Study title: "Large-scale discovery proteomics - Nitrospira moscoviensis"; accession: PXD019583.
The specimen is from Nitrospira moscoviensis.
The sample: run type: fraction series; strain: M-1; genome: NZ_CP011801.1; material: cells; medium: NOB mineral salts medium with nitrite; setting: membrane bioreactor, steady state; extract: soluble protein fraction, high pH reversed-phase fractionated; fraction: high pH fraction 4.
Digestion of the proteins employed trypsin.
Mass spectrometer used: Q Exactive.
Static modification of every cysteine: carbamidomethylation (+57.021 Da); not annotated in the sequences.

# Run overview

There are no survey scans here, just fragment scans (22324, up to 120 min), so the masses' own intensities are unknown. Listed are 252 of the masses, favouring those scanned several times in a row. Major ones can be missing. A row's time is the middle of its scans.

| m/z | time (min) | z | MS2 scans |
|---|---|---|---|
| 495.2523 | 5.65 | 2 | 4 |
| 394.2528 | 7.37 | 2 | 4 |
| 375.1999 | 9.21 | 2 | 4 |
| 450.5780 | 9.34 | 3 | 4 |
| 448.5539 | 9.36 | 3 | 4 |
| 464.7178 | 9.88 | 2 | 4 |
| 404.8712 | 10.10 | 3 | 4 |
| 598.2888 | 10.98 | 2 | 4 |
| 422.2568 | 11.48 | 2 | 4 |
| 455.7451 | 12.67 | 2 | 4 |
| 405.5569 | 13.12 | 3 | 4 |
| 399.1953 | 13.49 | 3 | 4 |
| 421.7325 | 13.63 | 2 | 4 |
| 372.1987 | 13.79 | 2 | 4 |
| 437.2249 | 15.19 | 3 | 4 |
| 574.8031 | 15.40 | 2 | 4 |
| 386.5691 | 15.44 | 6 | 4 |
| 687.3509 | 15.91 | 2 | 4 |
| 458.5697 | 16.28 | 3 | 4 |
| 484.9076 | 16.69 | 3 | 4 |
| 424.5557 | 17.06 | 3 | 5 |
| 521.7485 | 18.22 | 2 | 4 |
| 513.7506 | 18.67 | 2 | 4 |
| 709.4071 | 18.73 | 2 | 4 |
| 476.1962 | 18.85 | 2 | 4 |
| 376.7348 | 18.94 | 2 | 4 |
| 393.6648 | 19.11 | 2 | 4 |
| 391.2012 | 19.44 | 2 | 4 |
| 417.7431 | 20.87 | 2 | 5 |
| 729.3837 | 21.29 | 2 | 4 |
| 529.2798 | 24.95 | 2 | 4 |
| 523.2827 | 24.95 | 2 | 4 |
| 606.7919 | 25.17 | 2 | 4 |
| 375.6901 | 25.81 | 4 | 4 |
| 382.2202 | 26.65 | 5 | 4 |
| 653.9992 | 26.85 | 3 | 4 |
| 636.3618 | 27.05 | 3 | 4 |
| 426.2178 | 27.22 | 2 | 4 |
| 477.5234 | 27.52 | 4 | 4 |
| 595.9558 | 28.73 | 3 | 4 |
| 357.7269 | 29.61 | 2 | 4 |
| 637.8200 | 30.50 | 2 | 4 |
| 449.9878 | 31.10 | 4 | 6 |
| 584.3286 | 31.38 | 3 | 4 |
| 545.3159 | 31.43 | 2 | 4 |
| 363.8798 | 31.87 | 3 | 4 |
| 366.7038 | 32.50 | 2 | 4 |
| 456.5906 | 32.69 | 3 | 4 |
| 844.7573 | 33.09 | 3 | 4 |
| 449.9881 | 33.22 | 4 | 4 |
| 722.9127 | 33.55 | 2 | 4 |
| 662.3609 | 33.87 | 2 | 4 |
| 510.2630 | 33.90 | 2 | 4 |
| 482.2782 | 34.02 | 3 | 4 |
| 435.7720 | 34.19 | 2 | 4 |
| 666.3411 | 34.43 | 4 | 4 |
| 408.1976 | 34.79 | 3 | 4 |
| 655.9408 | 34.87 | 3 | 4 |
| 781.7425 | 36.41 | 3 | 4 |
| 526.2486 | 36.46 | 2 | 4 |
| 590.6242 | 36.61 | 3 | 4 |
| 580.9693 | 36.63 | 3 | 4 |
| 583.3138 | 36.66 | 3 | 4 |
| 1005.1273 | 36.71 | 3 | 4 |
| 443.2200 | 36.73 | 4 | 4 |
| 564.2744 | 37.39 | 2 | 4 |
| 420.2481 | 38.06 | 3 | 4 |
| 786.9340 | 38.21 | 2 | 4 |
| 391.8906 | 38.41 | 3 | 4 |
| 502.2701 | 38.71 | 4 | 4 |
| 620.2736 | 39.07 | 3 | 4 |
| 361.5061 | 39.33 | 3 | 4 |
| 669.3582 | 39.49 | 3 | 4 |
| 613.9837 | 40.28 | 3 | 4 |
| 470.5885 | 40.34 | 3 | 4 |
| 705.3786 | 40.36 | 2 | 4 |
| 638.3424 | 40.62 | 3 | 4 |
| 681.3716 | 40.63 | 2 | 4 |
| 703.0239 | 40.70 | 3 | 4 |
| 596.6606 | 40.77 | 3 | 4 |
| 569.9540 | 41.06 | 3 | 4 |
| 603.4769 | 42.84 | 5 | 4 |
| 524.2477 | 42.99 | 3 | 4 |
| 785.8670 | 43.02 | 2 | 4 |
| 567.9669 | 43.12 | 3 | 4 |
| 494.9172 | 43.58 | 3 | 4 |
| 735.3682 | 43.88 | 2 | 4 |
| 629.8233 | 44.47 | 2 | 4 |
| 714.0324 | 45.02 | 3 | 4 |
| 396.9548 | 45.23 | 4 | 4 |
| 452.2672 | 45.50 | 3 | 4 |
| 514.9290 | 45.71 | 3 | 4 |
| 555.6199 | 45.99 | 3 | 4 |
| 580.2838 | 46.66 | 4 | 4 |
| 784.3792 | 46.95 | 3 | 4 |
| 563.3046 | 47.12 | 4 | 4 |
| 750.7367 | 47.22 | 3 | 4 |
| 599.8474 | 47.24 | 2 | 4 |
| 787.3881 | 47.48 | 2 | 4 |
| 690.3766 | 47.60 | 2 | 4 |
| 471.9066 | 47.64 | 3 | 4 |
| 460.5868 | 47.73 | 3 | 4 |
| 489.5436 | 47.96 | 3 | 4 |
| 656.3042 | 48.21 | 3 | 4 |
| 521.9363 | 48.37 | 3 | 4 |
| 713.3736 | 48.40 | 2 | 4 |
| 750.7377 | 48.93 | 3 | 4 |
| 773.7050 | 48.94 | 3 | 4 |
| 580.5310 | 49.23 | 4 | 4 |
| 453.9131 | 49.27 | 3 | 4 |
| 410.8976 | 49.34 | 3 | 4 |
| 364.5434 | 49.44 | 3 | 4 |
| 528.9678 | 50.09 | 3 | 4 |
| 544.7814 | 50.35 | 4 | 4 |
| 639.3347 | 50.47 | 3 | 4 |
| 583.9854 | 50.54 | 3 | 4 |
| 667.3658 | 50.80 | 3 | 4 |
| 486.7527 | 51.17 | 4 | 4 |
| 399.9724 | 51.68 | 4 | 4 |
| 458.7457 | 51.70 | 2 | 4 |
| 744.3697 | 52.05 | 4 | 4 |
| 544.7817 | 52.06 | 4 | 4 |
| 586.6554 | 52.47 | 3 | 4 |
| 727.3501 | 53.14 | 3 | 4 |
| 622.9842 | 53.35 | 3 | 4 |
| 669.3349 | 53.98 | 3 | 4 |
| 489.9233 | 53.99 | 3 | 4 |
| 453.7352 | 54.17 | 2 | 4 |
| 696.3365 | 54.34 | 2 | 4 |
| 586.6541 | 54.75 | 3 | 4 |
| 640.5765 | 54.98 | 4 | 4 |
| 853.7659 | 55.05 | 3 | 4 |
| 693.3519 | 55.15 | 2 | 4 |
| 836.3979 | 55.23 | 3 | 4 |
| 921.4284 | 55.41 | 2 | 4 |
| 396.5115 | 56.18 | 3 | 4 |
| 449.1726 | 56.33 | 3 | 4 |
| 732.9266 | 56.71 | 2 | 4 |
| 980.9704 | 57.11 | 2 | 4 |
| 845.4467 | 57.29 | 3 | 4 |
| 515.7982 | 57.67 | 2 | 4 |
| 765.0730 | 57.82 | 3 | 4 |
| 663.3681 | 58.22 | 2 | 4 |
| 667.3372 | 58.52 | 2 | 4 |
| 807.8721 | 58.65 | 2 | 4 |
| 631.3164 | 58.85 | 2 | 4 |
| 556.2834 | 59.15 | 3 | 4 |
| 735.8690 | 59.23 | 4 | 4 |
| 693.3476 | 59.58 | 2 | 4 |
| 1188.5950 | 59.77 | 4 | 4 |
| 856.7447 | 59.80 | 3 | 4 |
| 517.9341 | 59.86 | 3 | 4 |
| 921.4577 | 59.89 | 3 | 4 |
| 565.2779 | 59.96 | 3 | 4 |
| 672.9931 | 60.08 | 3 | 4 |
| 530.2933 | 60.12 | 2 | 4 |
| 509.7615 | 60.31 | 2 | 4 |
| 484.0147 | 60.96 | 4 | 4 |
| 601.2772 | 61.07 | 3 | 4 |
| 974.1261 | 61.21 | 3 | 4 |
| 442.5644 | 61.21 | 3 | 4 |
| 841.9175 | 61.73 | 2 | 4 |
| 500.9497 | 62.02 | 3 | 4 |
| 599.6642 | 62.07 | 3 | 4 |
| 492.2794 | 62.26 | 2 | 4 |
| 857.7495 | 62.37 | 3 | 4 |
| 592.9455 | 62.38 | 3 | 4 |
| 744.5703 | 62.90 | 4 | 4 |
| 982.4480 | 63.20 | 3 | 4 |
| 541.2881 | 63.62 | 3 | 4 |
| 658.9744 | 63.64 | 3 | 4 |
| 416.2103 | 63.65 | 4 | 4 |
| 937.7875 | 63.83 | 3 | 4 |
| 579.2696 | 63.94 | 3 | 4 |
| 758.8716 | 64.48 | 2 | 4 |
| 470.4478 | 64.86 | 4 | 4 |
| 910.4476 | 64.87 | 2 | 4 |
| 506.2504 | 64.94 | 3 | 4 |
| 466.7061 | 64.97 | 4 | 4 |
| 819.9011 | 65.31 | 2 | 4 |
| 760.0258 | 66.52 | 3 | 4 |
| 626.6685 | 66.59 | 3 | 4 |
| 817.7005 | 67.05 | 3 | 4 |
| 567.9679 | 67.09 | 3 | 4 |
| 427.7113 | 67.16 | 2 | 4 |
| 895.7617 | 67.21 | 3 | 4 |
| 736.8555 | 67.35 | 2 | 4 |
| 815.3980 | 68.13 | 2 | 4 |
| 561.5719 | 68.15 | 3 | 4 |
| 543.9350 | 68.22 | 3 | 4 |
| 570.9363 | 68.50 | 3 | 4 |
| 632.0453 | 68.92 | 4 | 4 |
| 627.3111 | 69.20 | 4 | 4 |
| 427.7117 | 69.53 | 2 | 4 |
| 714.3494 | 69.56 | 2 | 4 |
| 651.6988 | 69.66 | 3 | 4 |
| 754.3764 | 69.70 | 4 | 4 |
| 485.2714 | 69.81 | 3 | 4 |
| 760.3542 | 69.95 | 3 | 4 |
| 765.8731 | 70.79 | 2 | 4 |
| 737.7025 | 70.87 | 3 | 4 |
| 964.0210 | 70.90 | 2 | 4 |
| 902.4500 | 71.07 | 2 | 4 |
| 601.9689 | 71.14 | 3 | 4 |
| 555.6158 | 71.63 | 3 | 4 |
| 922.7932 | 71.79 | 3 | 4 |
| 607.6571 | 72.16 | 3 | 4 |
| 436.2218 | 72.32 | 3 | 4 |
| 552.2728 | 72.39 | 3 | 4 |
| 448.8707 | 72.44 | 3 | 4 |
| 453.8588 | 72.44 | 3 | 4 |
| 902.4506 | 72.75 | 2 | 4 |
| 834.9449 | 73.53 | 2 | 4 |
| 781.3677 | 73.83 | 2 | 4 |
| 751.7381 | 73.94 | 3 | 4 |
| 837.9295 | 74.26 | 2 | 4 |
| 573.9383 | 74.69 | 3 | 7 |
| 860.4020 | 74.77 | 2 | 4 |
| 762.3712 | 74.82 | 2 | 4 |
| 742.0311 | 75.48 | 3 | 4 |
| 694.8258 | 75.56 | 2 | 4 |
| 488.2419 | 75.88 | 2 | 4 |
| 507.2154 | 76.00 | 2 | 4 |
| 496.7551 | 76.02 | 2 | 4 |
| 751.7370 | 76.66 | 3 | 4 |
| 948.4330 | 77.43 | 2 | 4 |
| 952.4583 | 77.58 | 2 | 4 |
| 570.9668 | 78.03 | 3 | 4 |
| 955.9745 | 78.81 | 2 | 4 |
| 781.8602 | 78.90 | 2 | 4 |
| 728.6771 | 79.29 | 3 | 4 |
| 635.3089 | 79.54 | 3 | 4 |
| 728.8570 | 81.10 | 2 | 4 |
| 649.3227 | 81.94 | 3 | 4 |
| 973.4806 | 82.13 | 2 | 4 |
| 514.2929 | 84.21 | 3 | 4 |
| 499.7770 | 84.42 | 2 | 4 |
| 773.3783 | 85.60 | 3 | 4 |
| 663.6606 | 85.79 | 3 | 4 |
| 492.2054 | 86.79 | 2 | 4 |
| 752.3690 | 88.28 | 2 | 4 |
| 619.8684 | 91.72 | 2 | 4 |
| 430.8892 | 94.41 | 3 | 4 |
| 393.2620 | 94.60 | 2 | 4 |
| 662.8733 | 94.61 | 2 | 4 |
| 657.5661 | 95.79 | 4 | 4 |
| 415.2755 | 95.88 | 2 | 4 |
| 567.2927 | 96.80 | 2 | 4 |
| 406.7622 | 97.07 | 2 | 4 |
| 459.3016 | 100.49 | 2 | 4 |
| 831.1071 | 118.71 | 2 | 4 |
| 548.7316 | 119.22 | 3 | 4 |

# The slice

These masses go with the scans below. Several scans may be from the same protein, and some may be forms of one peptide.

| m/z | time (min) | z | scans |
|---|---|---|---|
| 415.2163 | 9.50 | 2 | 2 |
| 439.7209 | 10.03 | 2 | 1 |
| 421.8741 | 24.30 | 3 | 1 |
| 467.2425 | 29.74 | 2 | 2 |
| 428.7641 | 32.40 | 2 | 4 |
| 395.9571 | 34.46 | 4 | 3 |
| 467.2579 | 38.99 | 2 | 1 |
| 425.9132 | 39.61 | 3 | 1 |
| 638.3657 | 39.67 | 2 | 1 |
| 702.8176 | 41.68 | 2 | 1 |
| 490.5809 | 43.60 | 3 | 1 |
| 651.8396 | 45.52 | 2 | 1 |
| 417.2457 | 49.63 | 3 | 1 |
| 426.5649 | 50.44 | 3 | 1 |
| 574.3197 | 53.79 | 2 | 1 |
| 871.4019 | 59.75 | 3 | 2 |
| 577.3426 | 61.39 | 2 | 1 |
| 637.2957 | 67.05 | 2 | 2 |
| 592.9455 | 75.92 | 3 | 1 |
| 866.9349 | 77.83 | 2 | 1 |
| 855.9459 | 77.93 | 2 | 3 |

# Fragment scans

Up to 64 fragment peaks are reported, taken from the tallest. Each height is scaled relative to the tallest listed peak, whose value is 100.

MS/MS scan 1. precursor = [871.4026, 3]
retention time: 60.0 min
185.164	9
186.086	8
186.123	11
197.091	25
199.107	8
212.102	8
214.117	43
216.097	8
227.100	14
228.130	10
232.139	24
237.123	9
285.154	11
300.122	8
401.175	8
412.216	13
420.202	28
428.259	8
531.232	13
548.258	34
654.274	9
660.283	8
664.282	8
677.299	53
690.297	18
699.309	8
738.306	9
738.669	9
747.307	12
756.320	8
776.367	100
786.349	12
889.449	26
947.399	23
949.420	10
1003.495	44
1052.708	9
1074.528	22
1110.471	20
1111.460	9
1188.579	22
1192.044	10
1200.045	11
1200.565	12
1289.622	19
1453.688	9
Fragment ions: [(186.086, "internal-NA"), (186.123, "a2"), (197.091, "b2-NH3"), (199.107, "internal-PE-CO"), (212.102, "internal-NP"), (214.117, "b2"), (216.097, "internal-TN"), (227.100, "internal-PE"), (232.139, "y2"), (401.175, "internal-TNAN"), (412.216, "internal-PEGK"), (420.202, "y4"), (531.232, "y5-NH3"), (548.258, "y5"), (677.299, "y6"), (776.367, "y7"), (889.449, "y8"), (1003.495, "y9"), (1074.528, "y10"), (1188.579, "y11"), (1200.045, "y21^2"), (1289.622, "y12")]
Peptide call: VNPEGKYDQEYTNANIVEQGMGR
Estimated confidence: 0.99
Also possible: none
Source protein: Putative monohem cytochrome c (NITMOv2_3641, A0A0K2GGE8)

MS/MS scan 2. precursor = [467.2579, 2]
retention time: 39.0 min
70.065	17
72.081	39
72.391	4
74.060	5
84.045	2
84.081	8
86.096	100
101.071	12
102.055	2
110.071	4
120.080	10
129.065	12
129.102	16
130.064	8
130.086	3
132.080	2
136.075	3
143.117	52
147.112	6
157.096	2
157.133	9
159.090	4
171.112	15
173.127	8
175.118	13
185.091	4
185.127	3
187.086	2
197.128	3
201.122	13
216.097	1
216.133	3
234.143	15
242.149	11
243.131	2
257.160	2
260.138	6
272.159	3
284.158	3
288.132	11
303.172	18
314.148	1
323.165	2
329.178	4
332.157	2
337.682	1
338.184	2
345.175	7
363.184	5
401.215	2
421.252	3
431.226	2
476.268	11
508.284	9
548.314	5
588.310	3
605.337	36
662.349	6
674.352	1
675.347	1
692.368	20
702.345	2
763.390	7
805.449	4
Fragment ions: [(70.065, "imm. P"), (72.081, "imm. V"), (86.096, "imm. L/I"), (101.071, "a2"), (120.080, "imm. F"), (129.065, "b2"), (157.096, "internal-SP-CO"), (157.133, "internal-AL-CO"), (173.127, "internal-LS-CO"), (175.118, "y1"), (185.091, "internal-SP"), (185.127, "internal-AL"), (201.122, "internal-LS"), (242.149, "b3"), (257.160, "y2-NH3"), (303.172, "y5^2"), (314.148, "internal-PSF-H2O"), (329.178, "b4"), (332.157, "internal-PSF"), (337.682, "y6-H2O^2"), (421.252, "y3"), (431.226, "internal-PSFV"), (508.284, "y4"), (588.310, "y5-NH3"), (605.337, "y5"), (674.352, "y6-H2O"), (675.347, "y6-NH3"), (692.368, "y6"), (805.449, "y7")]
Peptide call: GALSPSFVR
Estimated confidence: 0.99
Also possible: none
Source protein: Diaminopimelate epimerase (dapF, A0A0K2G7Y1)
Apparently also in the isolation window: AVTWLESK, charge 2, m/z 467.25; its peaks: y1 147.112, b2 171.112, y2 234.143, b3 272.159, y3 363.184, y4 476.268, y5 662.349, y6 763.390

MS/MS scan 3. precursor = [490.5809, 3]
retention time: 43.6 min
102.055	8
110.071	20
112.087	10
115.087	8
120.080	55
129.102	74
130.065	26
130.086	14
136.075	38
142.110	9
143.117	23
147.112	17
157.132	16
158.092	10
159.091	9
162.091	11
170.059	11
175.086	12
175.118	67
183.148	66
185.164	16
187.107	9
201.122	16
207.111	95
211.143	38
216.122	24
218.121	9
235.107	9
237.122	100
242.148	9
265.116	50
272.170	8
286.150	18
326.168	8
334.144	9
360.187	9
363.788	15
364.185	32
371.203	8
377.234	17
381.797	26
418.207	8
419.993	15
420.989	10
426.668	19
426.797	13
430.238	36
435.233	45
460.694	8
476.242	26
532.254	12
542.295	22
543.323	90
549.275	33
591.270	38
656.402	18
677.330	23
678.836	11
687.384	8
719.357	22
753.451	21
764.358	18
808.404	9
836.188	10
Fragment ions: [(112.087, "imm. R-NH3"), (136.075, "imm. Y"), (158.092, "y1-NH3"), (175.118, "y1"), (218.121, "y3^2"), (237.122, "a2"), (265.116, "b2"), (364.185, "b3"), (418.207, "y3-NH3"), (435.233, "y3"), (532.254, "y4-NH3"), (549.275, "y4"), (677.330, "y5"), (764.358, "y6")]
Peptide call: TYVLQTSQNPYR
Estimated confidence: 0.99
Also possible: none
Source protein: Putative monohem cytochrome c (NITMOv2_3641, A0A0K2GGE8)
Apparently also in the isolation window: LDPILGTPR, charge 2, m/z 491.29; its peaks: y2 272.170, b3 326.168, y4 430.238, y5 543.323, y6 656.402

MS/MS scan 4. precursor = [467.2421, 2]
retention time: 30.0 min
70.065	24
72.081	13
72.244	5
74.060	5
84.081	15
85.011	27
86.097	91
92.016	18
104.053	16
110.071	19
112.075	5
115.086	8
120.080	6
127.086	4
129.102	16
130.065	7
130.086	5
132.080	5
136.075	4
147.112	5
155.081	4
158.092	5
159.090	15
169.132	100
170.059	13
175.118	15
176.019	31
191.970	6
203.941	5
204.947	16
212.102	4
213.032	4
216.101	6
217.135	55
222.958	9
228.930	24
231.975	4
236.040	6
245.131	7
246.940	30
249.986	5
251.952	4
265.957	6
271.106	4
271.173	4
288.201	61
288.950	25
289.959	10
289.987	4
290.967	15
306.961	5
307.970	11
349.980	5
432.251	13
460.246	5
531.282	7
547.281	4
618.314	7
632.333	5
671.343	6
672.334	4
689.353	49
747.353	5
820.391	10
Fragment ions: [(74.060, "imm. T"), (86.097, "imm. L/I"), (104.053, "imm. M"), (158.092, "y1-NH3"), (175.118, "y1"), (217.135, "a2"), (245.131, "b2"), (271.173, "y2-NH3"), (288.201, "y2"), (460.246, "y4"), (531.282, "y5"), (632.333, "y6"), (671.343, "y7-H2O"), (672.334, "y7-NH3"), (689.353, "y7"), (820.391, "y8")]
Peptide call: LMGTAGDLR
Estimated confidence: 0.99
Also possible: none
Source protein: Putative Oligoendopeptidase F (NITMOv2_3603, A0A0K2GGB6)

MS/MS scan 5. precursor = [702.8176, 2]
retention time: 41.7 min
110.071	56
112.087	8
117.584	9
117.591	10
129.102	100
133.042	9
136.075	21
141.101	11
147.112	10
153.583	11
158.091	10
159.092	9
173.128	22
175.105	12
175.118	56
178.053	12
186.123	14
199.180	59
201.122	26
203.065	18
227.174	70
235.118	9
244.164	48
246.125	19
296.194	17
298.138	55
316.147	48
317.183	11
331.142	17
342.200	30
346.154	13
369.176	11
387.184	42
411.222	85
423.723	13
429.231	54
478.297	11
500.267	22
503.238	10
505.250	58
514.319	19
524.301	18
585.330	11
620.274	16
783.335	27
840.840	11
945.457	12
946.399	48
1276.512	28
Fragment ions: [(112.087, "imm. R-NH3"), (133.042, "imm. C(cam)"), (136.075, "imm. Y"), (158.091, "y1-NH3"), (175.118, "y1"), (186.123, "b2"), (346.154, "b3"), (505.250, "y4"), (620.274, "y5"), (783.335, "y6"), (946.399, "y7"), (1276.512, "y10")]
Peptide call: KGCLYYDLGCR
Estimated confidence: 0.99
Also possible: none
Source protein: Putative NiFe hydrogenase small subunit (hupS, A0A088NA13)

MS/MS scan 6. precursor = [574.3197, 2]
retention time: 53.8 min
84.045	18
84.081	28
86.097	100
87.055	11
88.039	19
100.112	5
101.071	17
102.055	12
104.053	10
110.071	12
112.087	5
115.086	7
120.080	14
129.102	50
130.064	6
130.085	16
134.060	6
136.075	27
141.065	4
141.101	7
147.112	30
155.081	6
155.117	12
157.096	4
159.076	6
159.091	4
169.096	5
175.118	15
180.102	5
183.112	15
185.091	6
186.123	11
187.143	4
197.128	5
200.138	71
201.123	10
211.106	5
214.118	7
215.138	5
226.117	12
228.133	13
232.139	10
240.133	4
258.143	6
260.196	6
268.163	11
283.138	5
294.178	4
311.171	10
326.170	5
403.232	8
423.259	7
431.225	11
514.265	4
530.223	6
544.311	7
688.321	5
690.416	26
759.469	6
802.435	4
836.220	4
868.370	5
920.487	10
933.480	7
Fragment ions: [(84.045, "imm. E-H2O"), (84.081, "imm. K-NH3"), (86.097, "imm. L/I"), (87.055, "a1"), (102.055, "imm. E"), (129.102, "y1-H2O"), (130.085, "y1-NH3"), (136.075, "imm. Y"), (147.112, "y1"), (155.081, "internal-PG"), (187.143, "internal-LT-CO"), (197.128, "internal-LT-H2O"), (200.138, "a2"), (211.106, "b2-NH3"), (215.138, "internal-LT"), (228.133, "b2"), (260.196, "y2"), (268.163, "internal-PGL"), (311.171, "b3-H2O"), (423.259, "y3"), (431.225, "internal-PGLY"), (544.311, "internal-PGLYL"), (690.416, "y6"), (802.435, "y7-NH3")]
Peptide call: NLTEPGLYLK
Estimated confidence: 0.99
Also possible: none
Source protein: Protein HflC (hflC, A0A0K2GHW4)

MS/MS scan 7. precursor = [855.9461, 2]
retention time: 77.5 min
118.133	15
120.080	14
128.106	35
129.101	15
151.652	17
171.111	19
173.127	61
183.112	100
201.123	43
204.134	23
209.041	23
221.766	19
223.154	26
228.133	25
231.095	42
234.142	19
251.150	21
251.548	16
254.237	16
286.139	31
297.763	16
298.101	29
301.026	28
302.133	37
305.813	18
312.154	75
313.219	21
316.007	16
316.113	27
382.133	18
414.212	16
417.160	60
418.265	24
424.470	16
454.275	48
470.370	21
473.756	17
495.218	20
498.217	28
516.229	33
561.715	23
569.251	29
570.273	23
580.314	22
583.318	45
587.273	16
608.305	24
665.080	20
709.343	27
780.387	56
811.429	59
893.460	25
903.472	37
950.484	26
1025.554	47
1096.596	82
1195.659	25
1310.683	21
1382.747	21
Fragment ions: [(129.101, "y1-H2O"), (173.127, "a2"), (183.112, "b2-H2O"), (201.123, "b2"), (204.134, "y2"), (286.139, "internal-ADV"), (298.101, "internal-EAD-H2O"), (302.133, "internal-TEA"), (312.154, "b3-H2O"), (316.113, "internal-EAD"), (382.133, "internal-DEH"), (417.160, "internal-TEAD"), (454.275, "y4"), (495.218, "internal-LDEH"), (498.217, "b5-H2O"), (516.229, "b5"), (583.318, "y5"), (811.429, "y7"), (1025.554, "y9"), (1096.596, "y10"), (1195.659, "y11"), (1310.683, "y12")]
Peptide call: VTEADVATILDEHIGK
Estimated confidence: 0.99
Also possible: none
Source protein: 2Fe-2S Ferredoxin (NITMOv2_1739, A0A0K2GBB0)

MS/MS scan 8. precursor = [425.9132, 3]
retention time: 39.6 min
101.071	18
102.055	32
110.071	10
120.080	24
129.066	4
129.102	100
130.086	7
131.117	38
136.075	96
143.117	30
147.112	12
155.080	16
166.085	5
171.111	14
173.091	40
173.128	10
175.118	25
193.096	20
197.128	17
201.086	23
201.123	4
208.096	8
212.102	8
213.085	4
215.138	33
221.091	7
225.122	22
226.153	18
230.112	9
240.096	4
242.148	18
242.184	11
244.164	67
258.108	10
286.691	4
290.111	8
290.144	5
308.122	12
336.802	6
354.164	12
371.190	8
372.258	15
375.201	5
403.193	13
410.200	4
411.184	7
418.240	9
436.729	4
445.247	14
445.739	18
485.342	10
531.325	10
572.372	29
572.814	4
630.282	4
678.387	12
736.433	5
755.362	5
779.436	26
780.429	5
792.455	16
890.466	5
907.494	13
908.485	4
Fragment ions: [(101.071, "imm. Q"), (102.055, "imm. E"), (129.102, "y1-H2O"), (130.086, "y1-NH3"), (136.075, "imm. Y"), (147.112, "y1"), (225.122, "b2-NH3"), (226.153, "y2-H2O"), (242.148, "b2"), (244.164, "y2"), (286.691, "y5^2"), (290.111, "internal-GYS-H2O"), (308.122, "internal-GYS"), (354.164, "b3-NH3"), (371.190, "b3"), (372.258, "y3"), (485.342, "y4"), (572.372, "y5"), (572.814, "y10-H2O^2"), (792.455, "y7")]
Peptide call: LQELGYSLKPK
Estimated confidence: 0.99
Also possible: none
Source protein: Xaa-Pro aminopeptidase (pepP, A0A0K2GFL6)

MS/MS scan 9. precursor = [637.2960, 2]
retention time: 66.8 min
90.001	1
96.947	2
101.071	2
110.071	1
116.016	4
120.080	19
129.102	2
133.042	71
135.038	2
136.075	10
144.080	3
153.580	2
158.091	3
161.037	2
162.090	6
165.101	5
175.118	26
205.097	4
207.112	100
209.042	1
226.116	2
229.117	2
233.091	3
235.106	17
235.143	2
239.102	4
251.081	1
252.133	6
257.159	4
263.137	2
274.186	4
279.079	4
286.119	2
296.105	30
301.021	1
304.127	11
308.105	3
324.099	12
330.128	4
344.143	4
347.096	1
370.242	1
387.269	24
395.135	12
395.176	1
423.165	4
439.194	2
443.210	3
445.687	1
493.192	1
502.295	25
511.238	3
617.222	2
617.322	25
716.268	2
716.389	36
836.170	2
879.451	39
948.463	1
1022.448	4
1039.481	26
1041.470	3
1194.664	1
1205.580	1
Fragment ions: [(120.080, "imm. F"), (133.042, "imm. C(cam)"), (136.075, "imm. Y"), (158.091, "y1-NH3"), (175.118, "y1"), (207.112, "a2"), (229.117, "internal-DL"), (235.106, "b2"), (235.143, "internal-YV-CO"), (257.159, "y2-NH3"), (263.137, "internal-YV"), (274.186, "y2"), (296.105, "internal-CY-CO"), (308.105, "internal-FC"), (324.099, "internal-CY"), (330.128, "internal-VDD"), (344.143, "internal-DDL"), (370.242, "y3-NH3"), (387.269, "y3"), (395.135, "b3"), (423.165, "internal-CYV"), (443.210, "internal-VDDL"), (493.192, "internal-YVDD"), (502.295, "y4"), (511.238, "y8-H2O^2"), (617.322, "y5"), (716.389, "y6"), (879.451, "y7"), (1022.448, "y8-NH3"), (1039.481, "y8")]
Peptide call: SFCYVDDLVR
Estimated confidence: 0.99
Also possible: none
Source protein: UDP-glucuronate decarboxylase (Uxs, A0A0K2GFL2)

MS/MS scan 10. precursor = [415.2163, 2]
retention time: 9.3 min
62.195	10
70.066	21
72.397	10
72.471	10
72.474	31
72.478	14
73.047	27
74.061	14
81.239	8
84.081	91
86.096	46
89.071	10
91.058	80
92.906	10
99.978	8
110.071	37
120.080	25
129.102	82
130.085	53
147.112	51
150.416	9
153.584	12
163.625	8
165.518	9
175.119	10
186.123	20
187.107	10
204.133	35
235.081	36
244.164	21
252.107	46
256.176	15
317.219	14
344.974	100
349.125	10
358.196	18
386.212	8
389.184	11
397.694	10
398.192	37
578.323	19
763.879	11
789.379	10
Fragment ions: [(84.081, "imm. K-NH3"), (86.096, "imm. L/I"), (110.071, "imm. H"), (120.080, "imm. F"), (129.102, "y1-H2O"), (130.085, "y1-NH3"), (147.112, "y1"), (186.123, "y2-H2O"), (187.107, "y2-NH3"), (204.133, "y2"), (235.081, "b2-NH3"), (252.107, "b2"), (317.219, "y3"), (349.125, "b4-NH3"), (358.196, "y7^2"), (578.323, "y6")]
Peptide call: NHGGFLGK
Estimated confidence: 0.99
Also possible: none
Source protein: Putative NiFe hydrogenase small subunit (hupS, A0A088NA13)

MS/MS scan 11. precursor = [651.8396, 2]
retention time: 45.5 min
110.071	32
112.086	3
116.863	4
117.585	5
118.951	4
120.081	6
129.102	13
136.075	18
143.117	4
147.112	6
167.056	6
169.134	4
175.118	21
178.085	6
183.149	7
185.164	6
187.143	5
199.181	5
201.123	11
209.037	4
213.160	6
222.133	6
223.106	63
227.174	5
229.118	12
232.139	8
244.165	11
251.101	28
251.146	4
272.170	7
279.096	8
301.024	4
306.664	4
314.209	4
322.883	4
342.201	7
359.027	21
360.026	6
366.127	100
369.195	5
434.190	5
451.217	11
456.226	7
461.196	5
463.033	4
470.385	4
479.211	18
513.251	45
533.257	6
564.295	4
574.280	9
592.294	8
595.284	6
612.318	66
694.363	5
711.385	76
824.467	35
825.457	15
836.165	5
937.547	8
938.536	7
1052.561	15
Fragment ions: [(110.071, "imm. H"), (112.086, "imm. R-NH3"), (136.075, "imm. Y"), (175.118, "y1"), (185.164, "internal-LV-CO"), (199.181, "internal-LL-CO"), (201.123, "internal-DL-CO"), (213.160, "internal-LV"), (223.106, "a2"), (227.174, "internal-LL"), (229.118, "internal-DL"), (232.139, "y2"), (251.101, "b2"), (279.096, "internal-YD"), (306.664, "y6^2"), (342.201, "internal-DLL"), (366.127, "b3"), (369.195, "y3"), (451.217, "a4"), (456.226, "y4"), (461.196, "b4-H2O"), (479.211, "b4"), (513.251, "y5"), (564.295, "a5"), (574.280, "b5-H2O"), (592.294, "b5"), (612.318, "y6"), (694.363, "y7-NH3"), (711.385, "y7"), (824.467, "y8"), (937.547, "y9")]
Peptide call: SYDLLVVGSHGR
Estimated confidence: 0.99
Also possible: none
Source protein: Putative Universal stress protein (NITMOv2_3935, A0A0K2GH84)

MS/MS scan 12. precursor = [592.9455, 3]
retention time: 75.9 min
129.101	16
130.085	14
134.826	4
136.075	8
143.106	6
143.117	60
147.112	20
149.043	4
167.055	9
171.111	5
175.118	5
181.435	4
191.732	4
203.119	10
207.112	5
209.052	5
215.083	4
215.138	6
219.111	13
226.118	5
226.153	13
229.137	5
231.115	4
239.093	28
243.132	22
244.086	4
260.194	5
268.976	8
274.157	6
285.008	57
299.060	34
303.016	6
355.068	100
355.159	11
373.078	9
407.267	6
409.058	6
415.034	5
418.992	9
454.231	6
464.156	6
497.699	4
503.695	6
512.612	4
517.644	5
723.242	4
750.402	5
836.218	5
Fragment ions: -
Peptide call: none found

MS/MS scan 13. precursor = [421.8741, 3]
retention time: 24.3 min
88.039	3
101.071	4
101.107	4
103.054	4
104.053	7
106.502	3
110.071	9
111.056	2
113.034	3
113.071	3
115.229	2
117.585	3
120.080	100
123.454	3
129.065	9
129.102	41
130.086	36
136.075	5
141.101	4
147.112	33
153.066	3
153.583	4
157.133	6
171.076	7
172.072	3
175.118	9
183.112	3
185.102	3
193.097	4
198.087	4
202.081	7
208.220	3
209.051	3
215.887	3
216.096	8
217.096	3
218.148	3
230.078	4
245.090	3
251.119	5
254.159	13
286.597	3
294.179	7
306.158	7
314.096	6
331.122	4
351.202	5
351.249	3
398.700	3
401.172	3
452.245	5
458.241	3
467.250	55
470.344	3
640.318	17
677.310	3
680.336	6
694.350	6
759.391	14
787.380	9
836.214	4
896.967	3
Fragment ions: [(88.039, "imm. D"), (101.107, "imm. K"), (104.053, "imm. M"), (120.080, "imm. F"), (129.102, "y1-H2O"), (130.086, "y1-NH3"), (147.112, "y1"), (198.087, "b2-H2O"), (202.081, "internal-ND-CO"), (216.096, "b2"), (230.078, "internal-ND"), (254.159, "internal-PR"), (294.179, "y2"), (314.096, "b3-NH3"), (331.122, "b3"), (351.202, "y3"), (452.245, "y4"), (458.241, "y8-H2O^2"), (467.250, "y8^2"), (640.318, "internal-PRPMTG"), (680.336, "y6")]
Peptide call: TNDPRPMTGFK
Estimated confidence: 0.99
Also possible: none
Source protein: Putative lactoylglutathione lyase (NITMOv2_0524, A0A0K2G7Q7)

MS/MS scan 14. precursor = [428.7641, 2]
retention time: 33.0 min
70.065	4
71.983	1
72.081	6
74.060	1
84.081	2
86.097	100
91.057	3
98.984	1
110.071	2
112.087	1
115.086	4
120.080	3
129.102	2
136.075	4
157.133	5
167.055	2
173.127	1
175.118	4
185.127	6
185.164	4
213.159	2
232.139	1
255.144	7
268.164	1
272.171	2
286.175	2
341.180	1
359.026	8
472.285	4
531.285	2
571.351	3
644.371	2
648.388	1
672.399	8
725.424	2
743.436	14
Fragment ions: [(72.081, "imm. V"), (86.097, "imm. L/I"), (112.087, "imm. R-NH3"), (157.133, "internal-IA-CO"), (175.118, "y1"), (185.127, "internal-IA"), (185.164, "a2"), (213.159, "b2"), (232.139, "y2"), (531.285, "y5"), (644.371, "y6")]
Peptide call: VLIAVEGR
Estimated confidence: 0.55
Also possible: IVLLDGAR (confidence 0.10)
Source protein: Putative Universal stress protein (NITMOv2_3935, A0A0K2GH84), if the peptide is right

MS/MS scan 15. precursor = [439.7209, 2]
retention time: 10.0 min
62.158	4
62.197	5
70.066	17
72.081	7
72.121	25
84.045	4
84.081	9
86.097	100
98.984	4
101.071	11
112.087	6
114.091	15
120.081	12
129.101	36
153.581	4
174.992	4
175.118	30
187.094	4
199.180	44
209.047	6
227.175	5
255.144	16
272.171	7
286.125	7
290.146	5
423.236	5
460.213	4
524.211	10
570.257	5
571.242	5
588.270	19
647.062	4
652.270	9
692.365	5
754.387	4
Fragment ions: [(84.045, "imm. Q-NH3"), (86.097, "imm. L/I"), (101.071, "imm. Q"), (112.087, "imm. R-NH3"), (175.118, "y1"), (199.180, "a2"), (227.175, "b2"), (290.146, "y2"), (460.213, "y4-CH4SO"), (524.211, "y4"), (588.270, "y5-CH4SO"), (652.270, "y5")]
Peptide call: LLQSM[Oxidation]DR
Estimated confidence: 0.98
Also possible: none
Source protein: Uncharacterized protein (NITMOv2_4865, A0A0K2GJV2)

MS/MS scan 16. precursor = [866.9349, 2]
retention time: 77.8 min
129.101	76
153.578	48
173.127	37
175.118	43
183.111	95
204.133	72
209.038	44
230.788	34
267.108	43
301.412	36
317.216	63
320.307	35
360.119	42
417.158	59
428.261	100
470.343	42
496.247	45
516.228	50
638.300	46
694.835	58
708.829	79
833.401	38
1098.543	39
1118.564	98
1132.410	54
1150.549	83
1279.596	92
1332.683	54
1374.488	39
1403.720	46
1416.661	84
Compared with scan 7, the neutral mass is about 21.98 Da heavier. The peaks in common include that scan's b5 and y2. Shifted by that mass: that scan's y7 to 833.401, y10 to 1118.564, y12 to 1332.683.
Fragment ions: [(129.101, "y1-H2O"), (173.127, "a2"), (183.111, "b2-H2O"), (204.133, "y2"), (267.108, "internal-EH"), (317.216, "y3"), (417.158, "internal-TEAD"), (516.228, "b5"), (708.829, "b13^2"), (833.401, "y7"), (1118.564, "y10"), (1150.549, "b11"), (1279.596, "b12"), (1332.683, "y12"), (1403.720, "y13"), (1416.661, "b13")]
Peptide call: VTEADVATILDEHIGK with a sodium ion in place of a proton (+21.982 Da) (unlocalised)
Estimated confidence: 0.90
Also possible: none
Source protein: 2Fe-2S Ferredoxin (NITMOv2_1739, A0A0K2GBB0)

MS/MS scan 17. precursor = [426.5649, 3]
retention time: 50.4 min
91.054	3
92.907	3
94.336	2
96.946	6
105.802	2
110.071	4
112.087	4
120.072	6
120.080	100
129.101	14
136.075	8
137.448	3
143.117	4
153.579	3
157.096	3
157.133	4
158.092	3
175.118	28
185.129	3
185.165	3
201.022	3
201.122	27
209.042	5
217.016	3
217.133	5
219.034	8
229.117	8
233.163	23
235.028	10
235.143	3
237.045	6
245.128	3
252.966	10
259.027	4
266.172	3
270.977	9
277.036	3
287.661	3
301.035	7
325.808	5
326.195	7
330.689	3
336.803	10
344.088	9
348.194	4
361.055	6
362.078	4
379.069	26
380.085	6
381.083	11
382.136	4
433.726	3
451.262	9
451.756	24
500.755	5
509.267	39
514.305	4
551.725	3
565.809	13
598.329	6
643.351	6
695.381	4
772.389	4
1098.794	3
Fragment ions: [(112.087, "imm. R-NH3"), (120.080, "imm. F"), (158.092, "y1-NH3"), (175.118, "y1"), (201.122, "internal-TV"), (229.117, "internal-LD"), (233.163, "a2"), (266.172, "y4^2"), (330.689, "y5^2"), (348.194, "a3"), (451.756, "y7^2"), (500.755, "y8-NH3^2"), (509.267, "y8^2"), (514.305, "y4-NH3"), (565.809, "y9^2"), (643.351, "y5-NH3"), (772.389, "y6-NH3")]
Peptide call: FLDIEETVRR
Estimated confidence: 0.99
Also possible: none
Source protein: Orotidine 5'-phosphate decarboxylase (pyrF, A0A0K2GJ42)

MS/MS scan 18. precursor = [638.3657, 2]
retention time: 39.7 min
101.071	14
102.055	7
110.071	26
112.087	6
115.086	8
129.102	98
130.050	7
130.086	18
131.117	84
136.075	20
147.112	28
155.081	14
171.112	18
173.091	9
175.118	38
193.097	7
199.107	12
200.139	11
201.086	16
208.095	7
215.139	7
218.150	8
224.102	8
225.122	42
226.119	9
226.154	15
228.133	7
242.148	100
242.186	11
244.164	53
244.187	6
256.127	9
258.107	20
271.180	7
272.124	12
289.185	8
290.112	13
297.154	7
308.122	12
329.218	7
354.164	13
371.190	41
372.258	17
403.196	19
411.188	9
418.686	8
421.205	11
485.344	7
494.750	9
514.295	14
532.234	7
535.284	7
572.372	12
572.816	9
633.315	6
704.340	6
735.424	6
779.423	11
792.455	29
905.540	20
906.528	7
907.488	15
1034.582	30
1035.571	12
The same neutral mass as scan 8, at another charge and at about the same time. Recurring here: scan 8's b2, b3, y1, y2, y3, y4, y5 and y7.
Fragment ions: [(101.071, "imm. Q"), (102.055, "imm. E"), (129.102, "y1-H2O"), (130.086, "y1-NH3"), (136.075, "imm. Y"), (147.112, "y1"), (225.122, "b2-NH3"), (226.154, "y2-H2O"), (242.148, "b2"), (244.164, "y2"), (290.112, "internal-GYS-H2O"), (308.122, "internal-GYS"), (329.218, "internal-SLK"), (354.164, "b3-NH3"), (371.190, "b3"), (372.258, "y3"), (421.205, "internal-LGYS"), (485.344, "y4"), (572.372, "y5"), (572.816, "y10-H2O^2"), (792.455, "y7"), (905.540, "y8"), (1034.582, "y9")]
Peptide call: LQELGYSLKPK
Estimated confidence: 0.99
Also possible: none
Source protein: Xaa-Pro aminopeptidase (pepP, A0A0K2GFL6)

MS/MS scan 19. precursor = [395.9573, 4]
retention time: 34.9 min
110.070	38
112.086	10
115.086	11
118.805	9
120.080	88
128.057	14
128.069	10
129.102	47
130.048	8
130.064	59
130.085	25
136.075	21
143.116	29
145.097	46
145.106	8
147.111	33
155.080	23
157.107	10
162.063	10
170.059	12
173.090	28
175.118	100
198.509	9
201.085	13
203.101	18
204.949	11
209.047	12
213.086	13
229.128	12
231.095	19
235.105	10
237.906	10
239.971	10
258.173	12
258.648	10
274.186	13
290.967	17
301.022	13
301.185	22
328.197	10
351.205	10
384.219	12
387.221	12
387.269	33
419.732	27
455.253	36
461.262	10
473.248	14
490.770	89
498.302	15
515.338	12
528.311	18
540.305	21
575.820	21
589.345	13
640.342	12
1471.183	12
Fragment ions: [(110.070, "imm. H"), (112.086, "imm. R-NH3"), (145.097, "a2"), (155.080, "b2-H2O"), (157.107, "y1-H2O"), (173.090, "b2"), (175.118, "y1"), (258.173, "y4^2"), (384.219, "y6^2"), (419.732, "y7^2"), (455.253, "y8^2"), (490.770, "y9^2"), (515.338, "y4"), (540.305, "y10^2"), (575.820, "y11^2"), (640.342, "y12^2")]
Peptide call: ATEEAVAAAHDALRR
Estimated confidence: 0.99
Also possible: none
Source protein: Xaa-Pro aminopeptidase (pepP, A0A0K2GFL6)

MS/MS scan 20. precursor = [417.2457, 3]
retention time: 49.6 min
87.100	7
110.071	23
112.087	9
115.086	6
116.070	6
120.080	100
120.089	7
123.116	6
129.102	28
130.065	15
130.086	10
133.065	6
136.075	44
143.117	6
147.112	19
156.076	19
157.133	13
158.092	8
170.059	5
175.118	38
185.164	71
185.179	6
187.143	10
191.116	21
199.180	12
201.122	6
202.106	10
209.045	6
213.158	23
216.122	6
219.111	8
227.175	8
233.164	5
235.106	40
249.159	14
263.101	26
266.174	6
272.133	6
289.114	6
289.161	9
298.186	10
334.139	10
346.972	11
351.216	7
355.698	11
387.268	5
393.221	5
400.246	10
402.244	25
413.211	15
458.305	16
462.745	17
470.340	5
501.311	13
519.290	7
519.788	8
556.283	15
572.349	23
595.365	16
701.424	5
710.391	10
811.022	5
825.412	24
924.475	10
Fragment ions: [(110.071, "imm. H"), (112.087, "imm. R-NH3"), (158.092, "y1-NH3"), (175.118, "y1"), (185.164, "a2"), (213.158, "b2"), (298.186, "y5^2"), (355.698, "y6^2"), (387.268, "y3"), (413.211, "y7^2"), (458.305, "y4"), (462.745, "y8^2"), (519.290, "y9^2"), (519.788, "y9^2 iso1"), (595.365, "y5"), (710.391, "y6"), (825.412, "y7"), (924.475, "y8")]
Peptide call: VLLVDDHALVR
Estimated confidence: 0.99
Also possible: none
Source protein: Oxygen sensor histidine kinase NreB (NITMOv2_2759, A0A0K2GE79)

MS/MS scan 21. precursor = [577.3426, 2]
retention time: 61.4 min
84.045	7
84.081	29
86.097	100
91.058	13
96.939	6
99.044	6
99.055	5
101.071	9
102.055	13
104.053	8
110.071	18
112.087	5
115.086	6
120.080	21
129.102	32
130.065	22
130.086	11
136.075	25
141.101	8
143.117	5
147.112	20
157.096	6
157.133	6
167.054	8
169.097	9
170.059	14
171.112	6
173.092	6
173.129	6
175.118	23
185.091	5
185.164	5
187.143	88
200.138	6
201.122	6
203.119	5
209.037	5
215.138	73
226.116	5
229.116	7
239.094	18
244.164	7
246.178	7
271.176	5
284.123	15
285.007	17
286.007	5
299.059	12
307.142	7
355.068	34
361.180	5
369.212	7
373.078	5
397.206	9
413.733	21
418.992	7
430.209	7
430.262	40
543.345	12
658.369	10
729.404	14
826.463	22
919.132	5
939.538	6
Fragment ions: [(84.081, "imm. K-NH3"), (86.097, "imm. L/I"), (129.102, "y1-H2O"), (130.086, "y1-NH3"), (141.101, "internal-PA-CO"), (147.112, "y1"), (157.096, "internal-PS-CO"), (169.097, "internal-PA"), (185.091, "internal-PS"), (187.143, "a2"), (201.122, "internal-DI-CO"), (215.138, "b2"), (229.116, "internal-DI"), (246.178, "y2"), (284.123, "internal-PAD"), (397.206, "internal-LPAD"), (413.733, "y8^2"), (430.262, "y4"), (543.345, "y5"), (658.369, "y6"), (729.404, "y7"), (826.463, "y8"), (939.538, "y9")]
Peptide call: TLLPADIPSVK
Estimated confidence: 0.99
Also possible: none
Source protein: Putative Universal stress protein (NITMOv2_3935, A0A0K2GH84)

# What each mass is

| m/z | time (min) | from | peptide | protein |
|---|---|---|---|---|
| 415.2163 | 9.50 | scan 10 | NHGGFLGK | hupS |
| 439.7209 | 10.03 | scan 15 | LLQSM[Oxidation]DR | Uncharacterized protein (A0A0K2GJV2) |
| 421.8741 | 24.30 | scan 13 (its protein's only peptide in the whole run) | TNDPRPMTGFK | Putative lactoylglutathione lyase (A0A0K2G7Q7) (rests on one peptide) |
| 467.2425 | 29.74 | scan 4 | LMGTAGDLR | Putative Oligoendopeptidase F (A0A0K2GGB6) |
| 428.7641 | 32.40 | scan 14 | VLIAVEGR (uncertain) | Putative Universal stress protein (A0A0K2GH84), if the peptide is right |
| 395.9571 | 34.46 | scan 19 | ATEEAVAAAHDALRR | pepP |
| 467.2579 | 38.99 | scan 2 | GALSPSFVR | dapF |
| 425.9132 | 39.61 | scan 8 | LQELGYSLKPK | pepP |
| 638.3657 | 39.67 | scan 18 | LQELGYSLKPK | pepP |
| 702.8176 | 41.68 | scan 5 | KGCLYYDLGCR | hupS |
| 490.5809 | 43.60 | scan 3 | TYVLQTSQNPYR | Putative monohem cytochrome c (A0A0K2GGE8) |
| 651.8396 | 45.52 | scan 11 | SYDLLVVGSHGR | Putative Universal stress protein (A0A0K2GH84) |
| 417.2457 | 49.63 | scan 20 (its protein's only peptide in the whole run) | VLLVDDHALVR | Oxygen sensor histidine kinase NreB (A0A0K2GE79) (rests on one peptide) |
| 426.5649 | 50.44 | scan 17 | FLDIEETVRR | pyrF |
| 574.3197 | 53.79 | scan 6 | NLTEPGLYLK | hflC |
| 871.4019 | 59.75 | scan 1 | VNPEGKYDQEYTNANIVEQGMGR | Putative monohem cytochrome c (A0A0K2GGE8) |
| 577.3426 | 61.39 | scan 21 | TLLPADIPSVK | Putative Universal stress protein (A0A0K2GH84) |
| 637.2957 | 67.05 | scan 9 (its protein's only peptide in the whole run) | SFCYVDDLVR | Uxs (rests on one peptide) |
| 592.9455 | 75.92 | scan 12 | unknown | - |
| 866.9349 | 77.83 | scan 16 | VTEADVATILDEHIGK, carrying a sodium ion in place of a proton (+21.982 Da) at an undetermined site | 2Fe-2S Ferredoxin (A0A0K2GBB0) |
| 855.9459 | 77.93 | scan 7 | VTEADVATILDEHIGK | 2Fe-2S Ferredoxin (A0A0K2GBB0) |

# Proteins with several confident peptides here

- Scans 1 and 3: 2 peptides of Putative monohem cytochrome c (NITMOv2_3641, A0A0K2GGE8). These scans cover residues 188-222 of its 345 residues.
- Scans 5 and 10: 2 peptides of Putative NiFe hydrogenase small subunit (hupS, A0A088NA13). These scans cover residues 138-145 and 222-232 of its 320 residues.
- Scans 8, 18 and 19: 2 peptides of Xaa-Pro aminopeptidase (pepP, A0A0K2GFL6). These scans cover residues 118-128 and 153-167 of its 383 residues.
- Scans 11 and 21: 2 peptides of Putative Universal stress protein (NITMOv2_3935, A0A0K2GH84). These scans cover residues 74-84 and 247-258 of its 285 residues. Scan 14 may belong here too.